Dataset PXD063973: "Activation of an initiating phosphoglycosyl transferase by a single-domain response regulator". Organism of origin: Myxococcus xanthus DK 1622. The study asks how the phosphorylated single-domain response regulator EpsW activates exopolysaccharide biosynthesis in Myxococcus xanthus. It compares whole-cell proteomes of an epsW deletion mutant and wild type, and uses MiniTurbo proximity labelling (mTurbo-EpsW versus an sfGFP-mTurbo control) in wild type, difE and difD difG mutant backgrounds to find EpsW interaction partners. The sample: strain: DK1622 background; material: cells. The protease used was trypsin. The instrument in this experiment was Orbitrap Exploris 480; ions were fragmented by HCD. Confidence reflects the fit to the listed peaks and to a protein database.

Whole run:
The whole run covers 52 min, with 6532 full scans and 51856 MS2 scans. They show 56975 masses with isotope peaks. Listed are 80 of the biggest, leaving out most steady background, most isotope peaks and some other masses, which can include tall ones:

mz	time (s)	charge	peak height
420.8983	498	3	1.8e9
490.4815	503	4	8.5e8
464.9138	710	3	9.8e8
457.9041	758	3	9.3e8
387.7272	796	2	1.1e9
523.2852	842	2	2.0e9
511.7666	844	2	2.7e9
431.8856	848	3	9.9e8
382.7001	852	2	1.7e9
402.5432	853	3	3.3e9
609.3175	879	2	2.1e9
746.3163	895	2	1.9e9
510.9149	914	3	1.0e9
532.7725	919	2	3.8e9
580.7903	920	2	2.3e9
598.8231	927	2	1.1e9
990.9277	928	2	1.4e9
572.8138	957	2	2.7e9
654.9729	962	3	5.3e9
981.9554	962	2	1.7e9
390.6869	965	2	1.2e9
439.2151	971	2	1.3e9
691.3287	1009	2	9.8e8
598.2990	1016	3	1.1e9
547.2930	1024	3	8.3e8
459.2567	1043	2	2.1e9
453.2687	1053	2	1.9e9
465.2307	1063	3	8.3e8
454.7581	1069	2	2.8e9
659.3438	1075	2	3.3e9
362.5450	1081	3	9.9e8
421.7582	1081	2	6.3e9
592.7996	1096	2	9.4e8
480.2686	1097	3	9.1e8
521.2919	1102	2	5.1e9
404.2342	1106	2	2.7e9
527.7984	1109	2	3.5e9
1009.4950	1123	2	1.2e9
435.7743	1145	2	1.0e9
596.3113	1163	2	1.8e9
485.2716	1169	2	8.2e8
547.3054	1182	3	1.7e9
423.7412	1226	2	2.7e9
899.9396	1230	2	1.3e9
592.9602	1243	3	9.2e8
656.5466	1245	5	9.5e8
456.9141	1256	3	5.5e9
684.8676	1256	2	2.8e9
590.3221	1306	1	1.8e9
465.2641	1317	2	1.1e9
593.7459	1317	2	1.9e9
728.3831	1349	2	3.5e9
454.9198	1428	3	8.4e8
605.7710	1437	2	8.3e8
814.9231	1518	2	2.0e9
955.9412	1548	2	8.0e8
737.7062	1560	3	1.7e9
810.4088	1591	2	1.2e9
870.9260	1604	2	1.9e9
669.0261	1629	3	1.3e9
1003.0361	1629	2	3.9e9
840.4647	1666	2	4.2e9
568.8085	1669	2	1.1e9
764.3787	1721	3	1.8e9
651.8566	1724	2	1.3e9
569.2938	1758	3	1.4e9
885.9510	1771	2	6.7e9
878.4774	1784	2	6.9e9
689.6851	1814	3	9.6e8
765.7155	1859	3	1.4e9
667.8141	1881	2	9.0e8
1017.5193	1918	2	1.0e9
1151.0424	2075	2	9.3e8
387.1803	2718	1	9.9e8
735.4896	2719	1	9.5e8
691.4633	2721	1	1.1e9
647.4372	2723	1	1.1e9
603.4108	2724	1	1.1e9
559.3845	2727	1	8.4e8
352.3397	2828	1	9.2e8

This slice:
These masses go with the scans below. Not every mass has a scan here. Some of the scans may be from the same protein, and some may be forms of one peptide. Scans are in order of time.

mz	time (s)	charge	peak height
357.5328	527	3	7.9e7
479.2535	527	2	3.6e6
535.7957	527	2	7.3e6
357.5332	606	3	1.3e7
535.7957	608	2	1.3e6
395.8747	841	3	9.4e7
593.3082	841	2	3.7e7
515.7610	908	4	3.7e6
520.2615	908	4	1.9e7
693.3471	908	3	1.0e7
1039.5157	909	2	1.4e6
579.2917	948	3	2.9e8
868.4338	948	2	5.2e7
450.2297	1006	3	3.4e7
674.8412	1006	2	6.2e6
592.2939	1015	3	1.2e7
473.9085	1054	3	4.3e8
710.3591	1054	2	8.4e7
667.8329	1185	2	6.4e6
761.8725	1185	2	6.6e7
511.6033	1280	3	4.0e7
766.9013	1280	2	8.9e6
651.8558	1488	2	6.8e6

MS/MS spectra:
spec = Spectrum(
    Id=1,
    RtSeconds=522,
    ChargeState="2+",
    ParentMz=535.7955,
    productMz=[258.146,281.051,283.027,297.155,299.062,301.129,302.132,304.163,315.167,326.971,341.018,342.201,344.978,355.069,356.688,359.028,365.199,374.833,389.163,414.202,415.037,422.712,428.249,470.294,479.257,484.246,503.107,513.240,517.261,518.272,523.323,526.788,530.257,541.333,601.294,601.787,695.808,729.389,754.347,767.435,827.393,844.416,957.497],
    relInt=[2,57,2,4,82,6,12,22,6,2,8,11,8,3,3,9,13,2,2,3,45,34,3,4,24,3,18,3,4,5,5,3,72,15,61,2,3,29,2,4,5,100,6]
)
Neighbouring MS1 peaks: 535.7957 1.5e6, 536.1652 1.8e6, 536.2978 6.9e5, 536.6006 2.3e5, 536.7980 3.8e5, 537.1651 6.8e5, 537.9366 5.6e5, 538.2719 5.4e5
Assignment: LIDKAPEER
Assignment confidence: very high, 99%
Protein: Elongation factor Tu 1 (tuf1, Q1D7V1) (or a close relative)
Fragment assignments: 304.163 (y2+) | 530.257 (y4+) | 601.294 (y5+) | 729.389 (y6+) | 365.199 (y6++) | 844.416 (y7+) | 422.712 (y7++) | 957.497 (y8+) | 479.257 (y8++) | 342.201 (b3+) | 470.294 (b4+) | 541.333 (b5+) | 767.435 (b7+) | 513.240 (y4-NH3+) | 356.688 (y6-NH3++) | 827.393 (y7-NH3+) | 414.202 (y7-NH3++) | 523.323 (b5-H2O+) | 526.788 (precursor-H2O++) | 315.167 (int DKA) | 428.249 (int IDKA)

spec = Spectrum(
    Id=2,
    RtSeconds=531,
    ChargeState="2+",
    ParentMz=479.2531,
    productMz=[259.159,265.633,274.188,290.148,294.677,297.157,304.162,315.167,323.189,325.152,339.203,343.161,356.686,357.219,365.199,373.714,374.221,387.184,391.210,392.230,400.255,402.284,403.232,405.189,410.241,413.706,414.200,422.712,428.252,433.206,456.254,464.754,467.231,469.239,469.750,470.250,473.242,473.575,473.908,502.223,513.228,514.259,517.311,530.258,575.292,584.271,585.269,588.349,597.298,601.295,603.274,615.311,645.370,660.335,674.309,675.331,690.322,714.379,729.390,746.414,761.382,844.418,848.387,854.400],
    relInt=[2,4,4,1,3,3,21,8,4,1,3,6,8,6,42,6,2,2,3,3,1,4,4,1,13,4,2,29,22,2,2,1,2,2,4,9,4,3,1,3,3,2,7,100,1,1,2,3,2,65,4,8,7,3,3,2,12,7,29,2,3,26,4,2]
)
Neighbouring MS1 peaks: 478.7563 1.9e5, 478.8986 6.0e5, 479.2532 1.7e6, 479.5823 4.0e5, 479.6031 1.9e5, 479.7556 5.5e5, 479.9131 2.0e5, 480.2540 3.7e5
Relative to scan 1, the neutral mass is about 113.08 Da lighter. The two peak together, so the shorter may have broken off the longer in the ion source. The peaks in common include that scan's y2+, y4+, y5+, y6+, y6++, y7+ and y7++. Shifted by that mass: scan 1's b5+ to 428.252 (b4+ here).
Assignment: IDKAPEER
Assignment confidence: very high, 99%
Protein: Elongation factor Tu 1 (tuf1, Q1D7V1) (or a close relative)
Fragment assignments: 304.162 (y2+) | 433.206 (y3+) | 530.258 (y4+) | 265.633 (y4++) | 601.295 (y5+) | 729.390 (y6+) | 365.199 (y6++) | 844.418 (y7+) | 422.712 (y7++) | 428.252 (b4+) | 513.228 (y4-NH3+) | 584.271 (y5-NH3+) | 356.686 (y6-NH3++) | 413.706 (y7-H2O++) | 414.200 (y7-NH3++) | 339.203 (b3-H2O+) | 410.241 (b4-H2O+) | 400.255 (a4+) | 470.250 (precursor-H2O++) | 315.167 (int DKA)

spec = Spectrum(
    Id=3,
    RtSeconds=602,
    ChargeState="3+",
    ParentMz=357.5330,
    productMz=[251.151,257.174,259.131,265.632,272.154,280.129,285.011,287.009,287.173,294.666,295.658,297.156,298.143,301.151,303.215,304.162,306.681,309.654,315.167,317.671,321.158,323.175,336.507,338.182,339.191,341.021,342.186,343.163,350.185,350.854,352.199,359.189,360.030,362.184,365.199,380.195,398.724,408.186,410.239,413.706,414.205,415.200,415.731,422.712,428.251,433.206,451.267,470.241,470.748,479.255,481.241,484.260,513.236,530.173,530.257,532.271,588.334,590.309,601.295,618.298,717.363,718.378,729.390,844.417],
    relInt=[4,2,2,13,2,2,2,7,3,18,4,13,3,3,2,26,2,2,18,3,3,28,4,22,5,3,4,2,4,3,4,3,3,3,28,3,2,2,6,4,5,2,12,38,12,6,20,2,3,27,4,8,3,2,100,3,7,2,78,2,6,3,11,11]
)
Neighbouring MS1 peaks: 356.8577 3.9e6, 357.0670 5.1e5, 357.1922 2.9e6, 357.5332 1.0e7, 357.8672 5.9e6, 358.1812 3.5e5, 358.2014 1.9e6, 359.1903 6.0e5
Same neutral mass as scan 1, at another charge. Recurring here: that scan's y2+, y4+, y5+, y6+, y6++, y7+, y7++ and y8++.
Assignment: LIDKAPEER
Assignment confidence: very high, 99%
Protein: Elongation factor Tu 1 (tuf1, Q1D7V1) (or a close relative)
Fragment assignments: 304.162 (y2+) | 433.206 (y3+) | 530.257 (y4+) | 265.632 (y4++) | 601.295 (y5+) | 301.151 (y5++) | 729.390 (y6+) | 365.199 (y6++) | 844.417 (y7+) | 422.712 (y7++) | 479.255 (y8++) | 513.236 (y4-NH3+) | 413.706 (y7-H2O++) | 315.167 (int DKA) | 428.251 (int IDKA)

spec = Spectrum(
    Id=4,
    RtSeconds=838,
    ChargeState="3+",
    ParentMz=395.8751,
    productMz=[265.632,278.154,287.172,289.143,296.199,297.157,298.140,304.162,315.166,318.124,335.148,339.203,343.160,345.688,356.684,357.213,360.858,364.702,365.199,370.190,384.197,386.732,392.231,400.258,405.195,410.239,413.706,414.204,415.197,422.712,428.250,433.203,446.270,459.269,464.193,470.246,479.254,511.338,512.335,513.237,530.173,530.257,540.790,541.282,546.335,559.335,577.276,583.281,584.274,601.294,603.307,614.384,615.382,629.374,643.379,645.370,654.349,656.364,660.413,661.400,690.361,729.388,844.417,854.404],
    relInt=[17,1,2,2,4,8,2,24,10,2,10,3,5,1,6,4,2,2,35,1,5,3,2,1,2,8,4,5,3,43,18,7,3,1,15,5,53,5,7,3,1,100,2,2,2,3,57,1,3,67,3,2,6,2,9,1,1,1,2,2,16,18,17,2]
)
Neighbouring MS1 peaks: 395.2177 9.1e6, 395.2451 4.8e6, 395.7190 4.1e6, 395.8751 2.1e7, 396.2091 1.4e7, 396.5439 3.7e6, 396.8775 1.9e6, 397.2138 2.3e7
Relative to scan 3, the neutral mass is about 115.03 Da heavier. The peaks in common include that scan's y4+, y4++, y5+, y6+, y6++, y7+, y7++ and y8++.
Assignment: DLIDKAPEER
Assignment confidence: very high, 99%
Protein: Elongation factor Tu 1 (tuf1, Q1D7V1) (or a close relative)
Fragment assignments: 304.162 (y2+) | 433.203 (y3+) | 530.257 (y4+) | 265.632 (y4++) | 601.294 (y5+) | 729.388 (y6+) | 365.199 (y6++) | 844.417 (y7+) | 422.712 (y7++) | 479.254 (y8++) | 656.364 (b6+) | 415.197 (y3-H2O+) | 583.281 (y5-H2O+) | 356.684 (y6-NH3++) | 413.706 (y7-H2O++) | 470.246 (y8-H2O++) | 298.140 (int APE) | 315.166 (int DKA) | 357.213 (int IDK) | 428.250 (int IDKA)

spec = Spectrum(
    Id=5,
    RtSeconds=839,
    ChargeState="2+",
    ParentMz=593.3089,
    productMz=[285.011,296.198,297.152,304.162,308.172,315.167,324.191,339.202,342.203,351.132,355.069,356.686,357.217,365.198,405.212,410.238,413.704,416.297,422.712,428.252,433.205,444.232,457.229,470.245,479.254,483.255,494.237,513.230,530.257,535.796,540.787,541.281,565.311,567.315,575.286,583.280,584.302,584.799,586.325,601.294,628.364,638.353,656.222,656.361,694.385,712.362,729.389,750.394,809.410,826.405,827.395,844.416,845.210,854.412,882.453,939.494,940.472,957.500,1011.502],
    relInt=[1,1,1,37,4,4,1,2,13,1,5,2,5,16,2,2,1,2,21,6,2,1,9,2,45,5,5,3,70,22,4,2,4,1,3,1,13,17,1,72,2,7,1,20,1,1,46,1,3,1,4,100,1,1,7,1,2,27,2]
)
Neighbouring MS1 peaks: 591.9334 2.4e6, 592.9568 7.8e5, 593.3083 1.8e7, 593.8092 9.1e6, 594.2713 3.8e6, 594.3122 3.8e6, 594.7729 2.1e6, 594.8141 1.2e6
Same neutral mass as scan 4, in a different charge state and at about the same time. Recurring here: that scan's y3+, y4+, y5+, y6+, y6++, y7+, y7++ and y8++.
Assignment: DLIDKAPEER
Assignment confidence: very high, 99%
Protein: Elongation factor Tu 1 (tuf1, Q1D7V1) (or a close relative)
Fragment assignments: 304.162 (y2+) | 433.205 (y3+) | 530.257 (y4+) | 601.294 (y5+) | 729.389 (y6+) | 365.198 (y6++) | 844.416 (y7+) | 422.712 (y7++) | 957.500 (y8+) | 479.254 (y8++) | 535.796 (y9++) | 342.203 (b3+) | 457.229 (b4+) | 656.361 (b6+) | 882.453 (b8+) | 1011.502 (b9+) | 513.230 (y4-NH3+) | 583.280 (y5-H2O+) | 712.362 (y6-NH3+) | 356.686 (y6-NH3++) | 826.405 (y7-H2O+) | 827.395 (y7-NH3+) | 413.704 (y7-H2O++) | 939.494 (y8-H2O+) | 940.472 (y8-NH3+) | 470.245 (y8-H2O++) | 324.191 (b3-H2O+) | 567.315 (b5-H2O+) | 638.353 (b6-H2O+) | 628.364 (a6+) | 584.302 (precursor-H2O++) | 584.799 (precursor-NH3++) | 315.167 (int DKA) | 428.252 (int IDKA)

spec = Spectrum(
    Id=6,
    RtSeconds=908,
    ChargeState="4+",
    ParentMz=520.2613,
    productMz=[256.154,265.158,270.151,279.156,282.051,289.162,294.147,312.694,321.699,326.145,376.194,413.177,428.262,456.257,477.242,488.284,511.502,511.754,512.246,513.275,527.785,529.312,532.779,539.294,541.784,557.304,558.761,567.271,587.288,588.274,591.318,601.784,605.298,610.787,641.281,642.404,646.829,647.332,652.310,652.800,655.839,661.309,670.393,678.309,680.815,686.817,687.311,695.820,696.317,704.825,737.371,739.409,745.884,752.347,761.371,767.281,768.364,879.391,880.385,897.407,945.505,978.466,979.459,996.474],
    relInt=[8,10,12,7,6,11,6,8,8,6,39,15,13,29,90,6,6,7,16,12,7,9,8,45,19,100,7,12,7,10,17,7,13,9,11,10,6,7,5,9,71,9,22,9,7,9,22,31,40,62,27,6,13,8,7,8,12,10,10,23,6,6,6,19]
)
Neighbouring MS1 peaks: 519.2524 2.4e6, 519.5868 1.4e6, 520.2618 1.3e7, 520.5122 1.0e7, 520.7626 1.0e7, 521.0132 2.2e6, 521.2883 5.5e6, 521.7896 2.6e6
Assignment: ERGITISTSHVEYQTSNR
Assignment confidence: very high, 99%
Protein: Elongation factor Tu 1 (tuf1, Q1D7V1) (or a close relative)
Fragment assignments: 289.162 (y2+) | 376.194 (y3+) | 477.242 (y4+) | 605.298 (y5+) | 768.364 (y6+) | 897.407 (y7+) | 996.474 (y8+) | 567.271 (y9++) | 610.787 (y10++) | 661.309 (y11++) | 704.825 (y12++) | 761.371 (y13++) | 456.257 (b4+) | 557.304 (b5+) | 279.156 (b5++) | 670.393 (b6+) | 945.505 (b9+) | 541.784 (b10++) | 591.318 (b11++) | 655.839 (b12++) | 737.371 (b13++) | 587.288 (y5-H2O+) | 588.274 (y5-NH3+) | 294.147 (y5-H2O++) | 879.391 (y7-H2O+) | 880.385 (y7-NH3+) | 978.466 (y8-H2O+) | 558.761 (y9-NH3++) | 601.784 (y10-H2O++) | 652.310 (y11-H2O++) | 652.800 (y11-NH3++) | 695.820 (y12-H2O++) | 696.317 (y12-NH3++) | 326.145 (b3-NH3+) | 539.294 (b5-H2O+) | 270.151 (b5-H2O++) | 739.409 (b7-H2O+) | 532.779 (b10-H2O++) | 646.829 (b12-H2O++) | 647.332 (b12-NH3++) | 428.262 (a4+) | 529.312 (a5+) | 413.177 (int STSH)

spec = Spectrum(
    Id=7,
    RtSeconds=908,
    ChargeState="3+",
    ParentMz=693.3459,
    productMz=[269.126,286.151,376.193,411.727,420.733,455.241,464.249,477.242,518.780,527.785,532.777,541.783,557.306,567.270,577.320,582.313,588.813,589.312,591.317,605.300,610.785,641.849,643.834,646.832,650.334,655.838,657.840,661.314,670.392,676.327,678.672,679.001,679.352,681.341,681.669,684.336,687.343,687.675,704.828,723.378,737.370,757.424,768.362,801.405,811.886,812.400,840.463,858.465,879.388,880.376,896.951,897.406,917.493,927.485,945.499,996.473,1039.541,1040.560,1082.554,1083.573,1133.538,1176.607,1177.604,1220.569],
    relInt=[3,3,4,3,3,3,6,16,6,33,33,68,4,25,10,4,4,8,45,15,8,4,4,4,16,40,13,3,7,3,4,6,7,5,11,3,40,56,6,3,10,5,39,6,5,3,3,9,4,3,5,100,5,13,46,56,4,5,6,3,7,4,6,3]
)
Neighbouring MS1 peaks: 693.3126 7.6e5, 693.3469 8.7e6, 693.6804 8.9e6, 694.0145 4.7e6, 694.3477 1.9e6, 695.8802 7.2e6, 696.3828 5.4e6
The same neutral mass as scan 6, at another charge and at about the same time. The peaks in common include scan 6's y5+, y6+, y7+, y8+, y9++, y10++, y11++ and y12++.
Assignment: ERGITISTSHVEYQTSNR
Assignment confidence: very high, 99%
Protein: Elongation factor Tu 1 (tuf1, Q1D7V1) (or a close relative)
Fragment assignments: 376.193 (y3+) | 477.242 (y4+) | 605.300 (y5+) | 768.362 (y6+) | 897.406 (y7+) | 996.473 (y8+) | 1133.538 (y9+) | 567.270 (y9++) | 1220.569 (y10+) | 610.785 (y10++) | 661.314 (y11++) | 704.828 (y12++) | 811.886 (y14++) | 896.951 (y16++) | 650.334 (y17+++) | 286.151 (b2+) | 557.306 (b5+) | 670.392 (b6+) | 757.424 (b7+) | 858.465 (b8+) | 945.499 (b9+) | 1082.554 (b10+) | 541.783 (b10++) | 591.317 (b11++) | 655.838 (b12++) | 737.370 (b13++) | 801.405 (b14++) | 879.388 (y7-H2O+) | 880.376 (y7-NH3+) | 269.126 (b2-NH3+) | 840.463 (b8-H2O+) | 420.733 (b8-H2O++) | 927.485 (b9-H2O+) | 464.249 (b9-H2O++) | 532.777 (b10-H2O++) | 582.313 (b11-H2O++) | 646.832 (b12-H2O++) | 687.343 (precursor-H2O+++) | 687.675 (precursor-NH3+++)

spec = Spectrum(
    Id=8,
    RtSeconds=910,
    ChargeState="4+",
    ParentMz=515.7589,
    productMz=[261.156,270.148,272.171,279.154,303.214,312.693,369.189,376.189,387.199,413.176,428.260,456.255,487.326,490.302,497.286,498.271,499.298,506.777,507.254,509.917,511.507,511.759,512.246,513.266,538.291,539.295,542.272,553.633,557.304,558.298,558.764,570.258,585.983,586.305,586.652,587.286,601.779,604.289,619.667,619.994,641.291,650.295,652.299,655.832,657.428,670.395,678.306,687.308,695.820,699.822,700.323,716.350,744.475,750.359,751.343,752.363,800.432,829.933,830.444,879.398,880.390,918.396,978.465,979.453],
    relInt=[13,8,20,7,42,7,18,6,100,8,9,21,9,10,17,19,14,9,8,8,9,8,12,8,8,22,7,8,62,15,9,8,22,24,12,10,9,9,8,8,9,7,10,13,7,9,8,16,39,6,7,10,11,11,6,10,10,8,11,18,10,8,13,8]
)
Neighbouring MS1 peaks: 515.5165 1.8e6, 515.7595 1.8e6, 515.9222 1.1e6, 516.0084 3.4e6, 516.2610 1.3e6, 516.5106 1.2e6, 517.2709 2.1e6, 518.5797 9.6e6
Compared with scan 7, this peptide measures about 18.01 Da lighter. Shared peaks include scan 7's b5+, b6+, b12++ and y3+. Moved by the same mass, divided by the ion's charge: that scan's y5+ to 587.286, y6+ to 750.359, y7+ to 879.398, y8+ to 978.465, y10++ to 601.779.
Assignment: ERGITISTSHVEYQT(-18.01)SNR
Assignment confidence: moderate, 75%
Runners-up: ERGITISTSHVEYQTS(-18.01)NR, very low, 10%
These differ only in where the modification sits.
Protein: Elongation factor Tu 1 (tuf1, Q1D7V1) (or a close relative)
Fragment assignments (best match): 376.189 (y3+) | 587.286 (y5+) | 750.359 (y6+) | 879.398 (y7+) | 978.465 (y8+) | 601.779 (y10++) | 652.299 (y11++) | 695.820 (y12++) | 752.363 (y13++) | 456.255 (b4+) | 557.304 (b5+) | 279.154 (b5++) | 670.395 (b6+) | 655.832 (b12++) | 570.258 (y5-NH3+) | 687.308 (y12-NH3++) | 539.295 (b5-H2O+) | 270.148 (b5-H2O++) | 428.260 (a4+) | 511.507 (precursor-NH3++++) | 413.176 (int STSH) | 511.759 (precursor-NH3++++ isotope)

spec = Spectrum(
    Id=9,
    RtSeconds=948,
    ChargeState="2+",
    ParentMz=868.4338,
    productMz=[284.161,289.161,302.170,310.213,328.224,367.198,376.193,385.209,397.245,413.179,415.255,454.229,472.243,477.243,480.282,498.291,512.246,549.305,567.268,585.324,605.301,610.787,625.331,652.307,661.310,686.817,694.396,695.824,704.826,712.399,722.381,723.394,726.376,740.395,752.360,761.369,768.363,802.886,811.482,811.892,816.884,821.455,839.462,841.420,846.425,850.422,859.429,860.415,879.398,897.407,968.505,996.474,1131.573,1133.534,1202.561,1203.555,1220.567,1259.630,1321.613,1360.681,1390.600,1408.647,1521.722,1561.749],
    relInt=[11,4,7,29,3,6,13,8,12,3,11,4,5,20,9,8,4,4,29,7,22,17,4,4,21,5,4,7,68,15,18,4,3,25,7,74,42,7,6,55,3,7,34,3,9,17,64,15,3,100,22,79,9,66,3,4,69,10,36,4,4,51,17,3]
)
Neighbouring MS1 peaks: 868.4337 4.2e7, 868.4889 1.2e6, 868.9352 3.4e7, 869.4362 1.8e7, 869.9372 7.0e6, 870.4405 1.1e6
Relative to scan 7, the neutral mass is about 342.16 Da lighter. Recurring here: that scan's y8+, y9+, y9++, y10+, y10++, y11++, y12++ and y14++. Shifted by that mass: that scan's b6+ to 328.224 (b3+ here), b7+ to 415.255 (b4+ here), b10+ to 740.395 (b7+ here).
Assignment: ITISTSHVEYQTSNR
Assignment confidence: very high, 99%
Protein: Elongation factor Tu 1 (tuf1, Q1D7V1) (or a close relative)
Fragment assignments: 289.161 (y2+) | 376.193 (y3+) | 477.243 (y4+) | 605.301 (y5+) | 768.363 (y6+) | 897.407 (y7+) | 996.474 (y8+) | 1133.534 (y9+) | 567.268 (y9++) | 1220.567 (y10+) | 610.787 (y10++) | 1321.613 (y11+) | 661.310 (y11++) | 1408.647 (y12+) | 704.826 (y12++) | 1521.722 (y13+) | 761.369 (y13++) | 811.892 (y14++) | 328.224 (b3+) | 415.255 (b4+) | 740.395 (b7+) | 839.462 (b8+) | 968.505 (b9+) | 1131.573 (b10+) | 1259.630 (b11+) | 1360.681 (b12+) | 1561.749 (b14+) | 879.398 (y7-H2O+) | 1202.561 (y10-H2O+) | 652.307 (y11-H2O++) | 695.824 (y12-H2O++) | 752.360 (y13-H2O++) | 802.886 (y14-H2O++) | 310.213 (b3-H2O+) | 397.245 (b4-H2O+) | 498.291 (b5-H2O+) | 585.324 (b6-H2O+) | 722.381 (b7-H2O+) | 821.455 (b8-H2O+) | 712.399 (a7+) | 859.429 (precursor-H2O++) | 284.161 (int TIS-H2O) | 302.170 (int TIS) | 413.179 (int STSH) | 1203.555 (y10-H2O+ isotope)

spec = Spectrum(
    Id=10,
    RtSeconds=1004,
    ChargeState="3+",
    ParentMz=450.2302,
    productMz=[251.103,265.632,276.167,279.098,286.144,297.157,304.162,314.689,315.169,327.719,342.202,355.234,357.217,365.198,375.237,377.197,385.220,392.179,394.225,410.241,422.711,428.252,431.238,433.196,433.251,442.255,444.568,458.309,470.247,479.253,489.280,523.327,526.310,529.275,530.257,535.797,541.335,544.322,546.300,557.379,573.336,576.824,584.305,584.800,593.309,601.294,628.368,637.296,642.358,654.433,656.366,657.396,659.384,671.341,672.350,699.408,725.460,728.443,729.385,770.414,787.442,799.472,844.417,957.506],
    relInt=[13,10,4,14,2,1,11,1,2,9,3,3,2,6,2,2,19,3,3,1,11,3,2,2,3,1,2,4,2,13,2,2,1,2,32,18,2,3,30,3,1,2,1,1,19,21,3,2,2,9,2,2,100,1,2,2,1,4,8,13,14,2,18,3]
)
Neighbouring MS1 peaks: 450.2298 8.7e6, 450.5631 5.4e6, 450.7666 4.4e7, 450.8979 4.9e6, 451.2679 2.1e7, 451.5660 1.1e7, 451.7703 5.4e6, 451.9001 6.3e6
Against scan 4, the neutral mass is about 163.07 Da heavier. Shared peaks include scan 4's y4+, y4++, y5+, y6+, y6++, y7+, y7++ and y8++.
Assignment: YDLIDKAPEER
Assignment confidence: very high, 99%
Protein: Elongation factor Tu 1 (tuf1, Q1D7V1) (or a close relative)
Fragment assignments: 304.162 (y2+) | 530.257 (y4+) | 265.632 (y4++) | 601.294 (y5+) | 729.385 (y6+) | 365.198 (y6++) | 844.417 (y7+) | 422.711 (y7++) | 957.506 (y8+) | 479.253 (y8++) | 535.797 (y9++) | 593.309 (y10++) | 279.098 (b2+) | 392.179 (b3+) | 470.247 (y8-H2O++) | 584.305 (y10-H2O++) | 584.800 (y10-NH3++) | 251.103 (a2+) | 342.202 (int DLI) | 428.252 (int IDKA)

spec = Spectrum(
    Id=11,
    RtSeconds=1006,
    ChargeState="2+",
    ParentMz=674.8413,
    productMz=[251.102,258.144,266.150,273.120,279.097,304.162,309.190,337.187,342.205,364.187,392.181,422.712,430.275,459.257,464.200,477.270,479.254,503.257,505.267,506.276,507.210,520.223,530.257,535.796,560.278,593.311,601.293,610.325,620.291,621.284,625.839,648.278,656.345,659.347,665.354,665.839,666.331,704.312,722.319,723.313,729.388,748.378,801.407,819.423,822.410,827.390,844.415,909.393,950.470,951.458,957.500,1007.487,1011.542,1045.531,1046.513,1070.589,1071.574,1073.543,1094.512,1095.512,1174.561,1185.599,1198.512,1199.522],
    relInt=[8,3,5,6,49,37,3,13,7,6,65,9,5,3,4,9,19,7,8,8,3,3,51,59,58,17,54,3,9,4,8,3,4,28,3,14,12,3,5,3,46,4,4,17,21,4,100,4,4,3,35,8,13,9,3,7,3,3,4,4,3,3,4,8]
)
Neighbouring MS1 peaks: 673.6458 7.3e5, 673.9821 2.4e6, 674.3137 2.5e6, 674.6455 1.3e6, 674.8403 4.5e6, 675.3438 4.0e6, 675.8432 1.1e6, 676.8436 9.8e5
The same neutral mass as scan 10, at another charge and at about the same time. Recurring here: that scan's y5+, y6+, y7+, y7++, y8+, y8++, y9++ and y10++.
Assignment: YDLIDKAPEER
Assignment confidence: very high, 99%
Protein: Elongation factor Tu 1 (tuf1, Q1D7V1) (or a close relative)
Fragment assignments: 304.162 (y2+) | 530.257 (y4+) | 601.293 (y5+) | 729.388 (y6+) | 844.415 (y7+) | 422.712 (y7++) | 957.500 (y8+) | 479.254 (y8++) | 1070.589 (y9+) | 535.796 (y9++) | 1185.599 (y10+) | 593.311 (y10++) | 279.097 (b2+) | 392.181 (b3+) | 505.267 (b4+) | 620.291 (b5+) | 819.423 (b7+) | 1174.561 (b10+) | 827.390 (y7-NH3+) | 801.407 (b7-H2O+) | 251.102 (a2+) | 364.187 (a3+) | 477.270 (a4+) | 665.839 (precursor-H2O++) | 666.331 (precursor-NH3++) | 342.205 (int DLI)

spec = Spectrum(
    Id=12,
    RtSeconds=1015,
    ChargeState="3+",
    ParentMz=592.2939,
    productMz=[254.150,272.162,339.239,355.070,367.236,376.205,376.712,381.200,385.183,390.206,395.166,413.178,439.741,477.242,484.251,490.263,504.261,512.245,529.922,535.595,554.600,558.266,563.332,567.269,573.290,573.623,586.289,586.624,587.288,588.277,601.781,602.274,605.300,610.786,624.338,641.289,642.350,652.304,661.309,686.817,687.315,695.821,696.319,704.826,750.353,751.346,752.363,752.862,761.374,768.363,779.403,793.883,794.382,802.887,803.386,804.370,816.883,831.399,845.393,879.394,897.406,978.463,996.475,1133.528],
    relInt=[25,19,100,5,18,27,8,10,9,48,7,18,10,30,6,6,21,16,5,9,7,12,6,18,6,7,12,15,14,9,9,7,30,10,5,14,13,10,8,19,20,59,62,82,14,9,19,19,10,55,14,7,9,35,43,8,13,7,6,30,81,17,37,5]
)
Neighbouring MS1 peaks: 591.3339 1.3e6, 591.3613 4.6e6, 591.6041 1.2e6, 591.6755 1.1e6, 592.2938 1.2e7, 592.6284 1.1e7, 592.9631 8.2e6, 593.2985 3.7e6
Assignment: no reliable match

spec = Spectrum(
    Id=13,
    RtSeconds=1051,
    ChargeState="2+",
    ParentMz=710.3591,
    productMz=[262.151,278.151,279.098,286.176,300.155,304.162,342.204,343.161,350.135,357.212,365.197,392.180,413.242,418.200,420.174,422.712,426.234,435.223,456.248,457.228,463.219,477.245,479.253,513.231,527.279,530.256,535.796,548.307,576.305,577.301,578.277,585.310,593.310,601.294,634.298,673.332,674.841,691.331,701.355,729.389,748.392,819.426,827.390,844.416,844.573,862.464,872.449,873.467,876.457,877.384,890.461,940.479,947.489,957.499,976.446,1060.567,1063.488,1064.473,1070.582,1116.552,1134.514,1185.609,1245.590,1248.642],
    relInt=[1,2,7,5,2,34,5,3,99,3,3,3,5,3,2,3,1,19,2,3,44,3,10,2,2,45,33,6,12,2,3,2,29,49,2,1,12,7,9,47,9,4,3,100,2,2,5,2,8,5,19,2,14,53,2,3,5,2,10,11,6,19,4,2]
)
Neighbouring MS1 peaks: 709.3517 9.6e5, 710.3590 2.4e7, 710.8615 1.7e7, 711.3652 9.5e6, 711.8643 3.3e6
Compared with scan 10, the neutral mass is about 71.03 Da heavier. Recurring here: scan 10's y6+, y6++, y7+, y7++, y8+, y8++, y9++ and y10++. Moved by the same mass: that scan's b2+ to 350.135 (b3+ here), b3+ to 463.219 (b4+ here).
Assignment: AYDLIDKAPEER
Assignment confidence: very high, 99%
Protein: Elongation factor Tu 1 (tuf1, Q1D7V1) (or a close relative)
Fragment assignments: 304.162 (y2+) | 530.256 (y4+) | 601.294 (y5+) | 729.389 (y6+) | 365.197 (y6++) | 844.416 (y7+) | 422.712 (y7++) | 957.499 (y8+) | 479.253 (y8++) | 1070.582 (y9+) | 535.796 (y9++) | 1185.609 (y10+) | 593.310 (y10++) | 674.841 (y11++) | 350.135 (b3+) | 463.219 (b4+) | 576.305 (b5+) | 691.331 (b6+) | 819.426 (b7+) | 890.461 (b8+) | 1116.552 (b10+) | 1245.590 (b11+) | 513.231 (y4-NH3+) | 827.390 (y7-NH3+) | 940.479 (y8-NH3+) | 527.279 (y9-NH3++) | 872.449 (b8-H2O+) | 435.223 (a4+) | 548.307 (a5+) | 862.464 (a8+) | 701.355 (precursor-H2O++) | 279.098 (int YD) | 342.204 (int DLI) | 357.212 (int IDK) | 392.180 (int YDL) | 426.234 (int KAPE) | 457.228 (int DLID)

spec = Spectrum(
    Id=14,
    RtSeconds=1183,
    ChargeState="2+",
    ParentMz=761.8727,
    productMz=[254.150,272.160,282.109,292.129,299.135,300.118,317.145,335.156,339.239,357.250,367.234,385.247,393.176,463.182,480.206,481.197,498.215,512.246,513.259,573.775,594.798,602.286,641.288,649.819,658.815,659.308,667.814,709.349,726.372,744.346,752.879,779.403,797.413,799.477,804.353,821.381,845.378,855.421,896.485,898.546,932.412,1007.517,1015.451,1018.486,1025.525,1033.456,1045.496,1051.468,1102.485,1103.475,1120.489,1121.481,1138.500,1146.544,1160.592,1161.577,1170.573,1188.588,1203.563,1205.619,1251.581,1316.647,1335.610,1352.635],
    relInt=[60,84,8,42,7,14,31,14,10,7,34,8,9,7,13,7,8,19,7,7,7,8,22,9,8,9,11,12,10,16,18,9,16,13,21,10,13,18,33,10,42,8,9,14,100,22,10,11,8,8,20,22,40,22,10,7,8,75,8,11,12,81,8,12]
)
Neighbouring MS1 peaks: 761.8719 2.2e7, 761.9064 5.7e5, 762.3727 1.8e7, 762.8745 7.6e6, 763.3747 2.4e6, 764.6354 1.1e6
Assignment: GITISTSHVEYQTS
Assignment confidence: very high, 99%
Protein: Elongation factor Tu 1 (tuf1, Q1D7V1) (or a close relative)
Fragment assignments: 335.156 (y3+) | 498.215 (y4+) | 1051.468 (y9+) | 1138.500 (y10+) | 1251.581 (y11+) | 1352.635 (y12+) | 272.160 (b3+) | 385.247 (b4+) | 797.413 (b8+) | 896.485 (b9+) | 1025.525 (b10+) | 1188.588 (b11+) | 594.798 (b11++) | 1316.647 (b12+) | 709.349 (b13++) | 317.145 (y3-H2O+) | 480.206 (y4-H2O+) | 481.197 (y4-NH3+) | 845.378 (y7-H2O+) | 932.412 (y8-H2O+) | 1033.456 (y9-H2O+) | 1120.489 (y10-H2O+) | 1121.481 (y10-NH3+) | 1335.610 (y12-NH3+) | 667.814 (y12-H2O++) | 254.150 (b3-H2O+) | 367.234 (b4-H2O+) | 779.403 (b8-H2O+) | 1007.517 (b10-H2O+) | 1170.573 (b11-H2O+) | 649.819 (b12-H2O++) | 357.250 (a4+) | 1160.592 (a11+) | 292.129 (int YQ) | 393.176 (int YQT)

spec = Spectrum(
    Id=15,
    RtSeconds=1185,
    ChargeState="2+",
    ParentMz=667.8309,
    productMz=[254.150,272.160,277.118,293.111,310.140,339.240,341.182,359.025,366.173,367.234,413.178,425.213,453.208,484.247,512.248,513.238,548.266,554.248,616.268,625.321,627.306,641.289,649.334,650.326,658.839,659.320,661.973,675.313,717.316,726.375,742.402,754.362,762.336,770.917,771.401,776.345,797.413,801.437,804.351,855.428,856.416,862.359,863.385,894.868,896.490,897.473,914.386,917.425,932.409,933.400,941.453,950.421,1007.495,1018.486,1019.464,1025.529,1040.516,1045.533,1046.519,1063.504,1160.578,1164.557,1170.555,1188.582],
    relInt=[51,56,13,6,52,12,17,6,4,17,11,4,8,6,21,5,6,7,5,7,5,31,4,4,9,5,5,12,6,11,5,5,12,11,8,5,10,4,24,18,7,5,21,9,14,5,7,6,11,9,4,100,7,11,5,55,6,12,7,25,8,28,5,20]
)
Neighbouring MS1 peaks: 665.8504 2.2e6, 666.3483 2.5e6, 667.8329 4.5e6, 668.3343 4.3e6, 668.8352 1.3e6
Compared with scan 14, this peptide measures about 188.08 Da lighter. The two peak together, so the shorter may have broken off the longer in the ion source. Shared peaks include that scan's b3+, b8+, b9+, b10+ and b11+. Moved by the same mass: scan 14's y4+ to 310.140 (y2+ here), y9+ to 863.385 (y7+ here), y10+ to 950.421 (y8+ here), y11+ to 1063.504 (y9+ here), y12+ to 1164.557 (y10+ here).
Assignment: GITISTSHVEYQ
Assignment confidence: very high, 99%
Protein: Elongation factor Tu 1 (tuf1, Q1D7V1) (or a close relative)
Fragment assignments: 310.140 (y2+) | 675.313 (y5+) | 762.336 (y6+) | 863.385 (y7+) | 950.421 (y8+) | 1063.504 (y9+) | 1164.557 (y10+) | 272.160 (b3+) | 797.413 (b8+) | 896.490 (b9+) | 1025.529 (b10+) | 1188.582 (b11+) | 293.111 (y2-NH3+) | 932.409 (y8-H2O+) | 933.400 (y8-NH3+) | 254.150 (b3-H2O+) | 367.234 (b4-H2O+) | 658.839 (precursor-H2O++) | 659.320 (precursor-NH3++) | 413.178 (int STSH) | 425.213 (int TSHV) | 453.208 (int SHVE)

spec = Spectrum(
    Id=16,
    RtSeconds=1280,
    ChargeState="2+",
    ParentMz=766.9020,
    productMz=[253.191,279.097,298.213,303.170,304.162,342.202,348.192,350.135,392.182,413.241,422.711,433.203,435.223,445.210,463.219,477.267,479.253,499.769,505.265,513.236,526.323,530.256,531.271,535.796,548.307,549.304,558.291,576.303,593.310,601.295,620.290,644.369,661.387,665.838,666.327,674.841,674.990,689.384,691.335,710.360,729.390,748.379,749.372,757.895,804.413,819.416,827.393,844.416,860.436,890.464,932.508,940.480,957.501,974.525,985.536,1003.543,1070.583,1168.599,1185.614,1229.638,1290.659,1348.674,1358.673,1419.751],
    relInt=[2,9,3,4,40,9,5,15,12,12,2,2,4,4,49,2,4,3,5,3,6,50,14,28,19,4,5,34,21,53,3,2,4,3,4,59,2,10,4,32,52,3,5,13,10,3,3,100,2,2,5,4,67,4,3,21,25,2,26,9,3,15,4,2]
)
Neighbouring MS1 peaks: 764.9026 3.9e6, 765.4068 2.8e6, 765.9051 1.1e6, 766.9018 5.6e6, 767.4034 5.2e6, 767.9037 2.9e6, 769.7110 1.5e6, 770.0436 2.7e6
Against scan 13, this peptide measures about 113.09 Da heavier. The peaks in common include that scan's y7++, y8+, y8++, y9+, y9++, y10+, y10++ and y11++. Moved by the same mass: scan 13's b3+ to 463.219 (b4+ here), b4+ to 576.303 (b5+ here), b5+ to 689.384 (b6+ here), b6+ to 804.413 (b7+ here), b7+ to 932.508 (b8+ here).
Assignment: LAYDLIDKAPEER
Assignment confidence: very high, 99%
Protein: Elongation factor Tu 1 (tuf1, Q1D7V1) (or a close relative)
Fragment assignments: 304.162 (y2+) | 433.203 (y3+) | 530.256 (y4+) | 601.295 (y5+) | 729.390 (y6+) | 844.416 (y7+) | 422.711 (y7++) | 957.501 (y8+) | 479.253 (y8++) | 1070.583 (y9+) | 535.796 (y9++) | 1185.614 (y10+) | 593.310 (y10++) | 1348.674 (y11+) | 674.841 (y11++) | 710.360 (y12++) | 348.192 (b3+) | 463.219 (b4+) | 576.303 (b5+) | 689.384 (b6+) | 804.413 (b7+) | 932.508 (b8+) | 1003.543 (b9+) | 1229.638 (b11+) | 1358.673 (b12+) | 827.393 (y7-NH3+) | 940.480 (y8-NH3+) | 665.838 (y11-H2O++) | 666.327 (y11-NH3++) | 445.210 (b4-H2O+) | 558.291 (b5-H2O+) | 985.536 (b9-H2O+) | 435.223 (a4+) | 548.307 (a5+) | 757.895 (precursor-H2O++) | 279.097 (int YD) | 342.202 (int DLI) | 350.135 (int AYD) | 392.182 (int YDL) | 505.265 (int YDLI)

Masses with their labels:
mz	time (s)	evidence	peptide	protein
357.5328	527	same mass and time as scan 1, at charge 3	LIDKAPEER	tuf1 (or a close relative)
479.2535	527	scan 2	IDKAPEER	tuf1 (or a close relative)
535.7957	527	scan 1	LIDKAPEER	tuf1 (or a close relative)
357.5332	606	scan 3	LIDKAPEER	tuf1 (or a close relative)
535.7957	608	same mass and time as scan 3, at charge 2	LIDKAPEER	tuf1 (or a close relative)
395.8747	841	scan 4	DLIDKAPEER	tuf1 (or a close relative)
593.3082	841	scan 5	DLIDKAPEER	tuf1 (or a close relative)
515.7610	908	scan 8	ERGITISTSHVEYQT(-18.01)SNR (site uncertain)	tuf1 (or a close relative)
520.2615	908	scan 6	ERGITISTSHVEYQTSNR	tuf1 (or a close relative)
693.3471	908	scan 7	ERGITISTSHVEYQTSNR	tuf1 (or a close relative)
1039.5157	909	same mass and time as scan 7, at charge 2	ERGITISTSHVEYQTSNR	tuf1 (or a close relative)
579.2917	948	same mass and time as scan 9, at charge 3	ITISTSHVEYQTSNR	tuf1 (or a close relative)
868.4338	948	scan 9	ITISTSHVEYQTSNR	tuf1 (or a close relative)
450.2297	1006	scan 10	YDLIDKAPEER	tuf1 (or a close relative)
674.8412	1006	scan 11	YDLIDKAPEER	tuf1 (or a close relative)
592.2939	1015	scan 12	unassigned	-
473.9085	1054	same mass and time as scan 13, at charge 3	AYDLIDKAPEER	tuf1 (or a close relative)
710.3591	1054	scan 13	AYDLIDKAPEER	tuf1 (or a close relative)
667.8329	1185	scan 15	GITISTSHVEYQ	tuf1 (or a close relative)
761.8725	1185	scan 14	GITISTSHVEYQTS	tuf1 (or a close relative)
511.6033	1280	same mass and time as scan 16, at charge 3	LAYDLIDKAPEER	tuf1 (or a close relative)
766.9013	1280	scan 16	LAYDLIDKAPEER	tuf1 (or a close relative)
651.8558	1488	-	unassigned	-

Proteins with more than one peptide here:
- Scans 1, 2, 3, 4, 5, 6, 7, 8, 9, 10, 11, 13, 14, 15 and 16: 10 peptides of Elongation factor Tu 1 (tuf1, Q1D7V1). These scans cover residues 45-75 of its 396 residues. Each could also come from a close relative.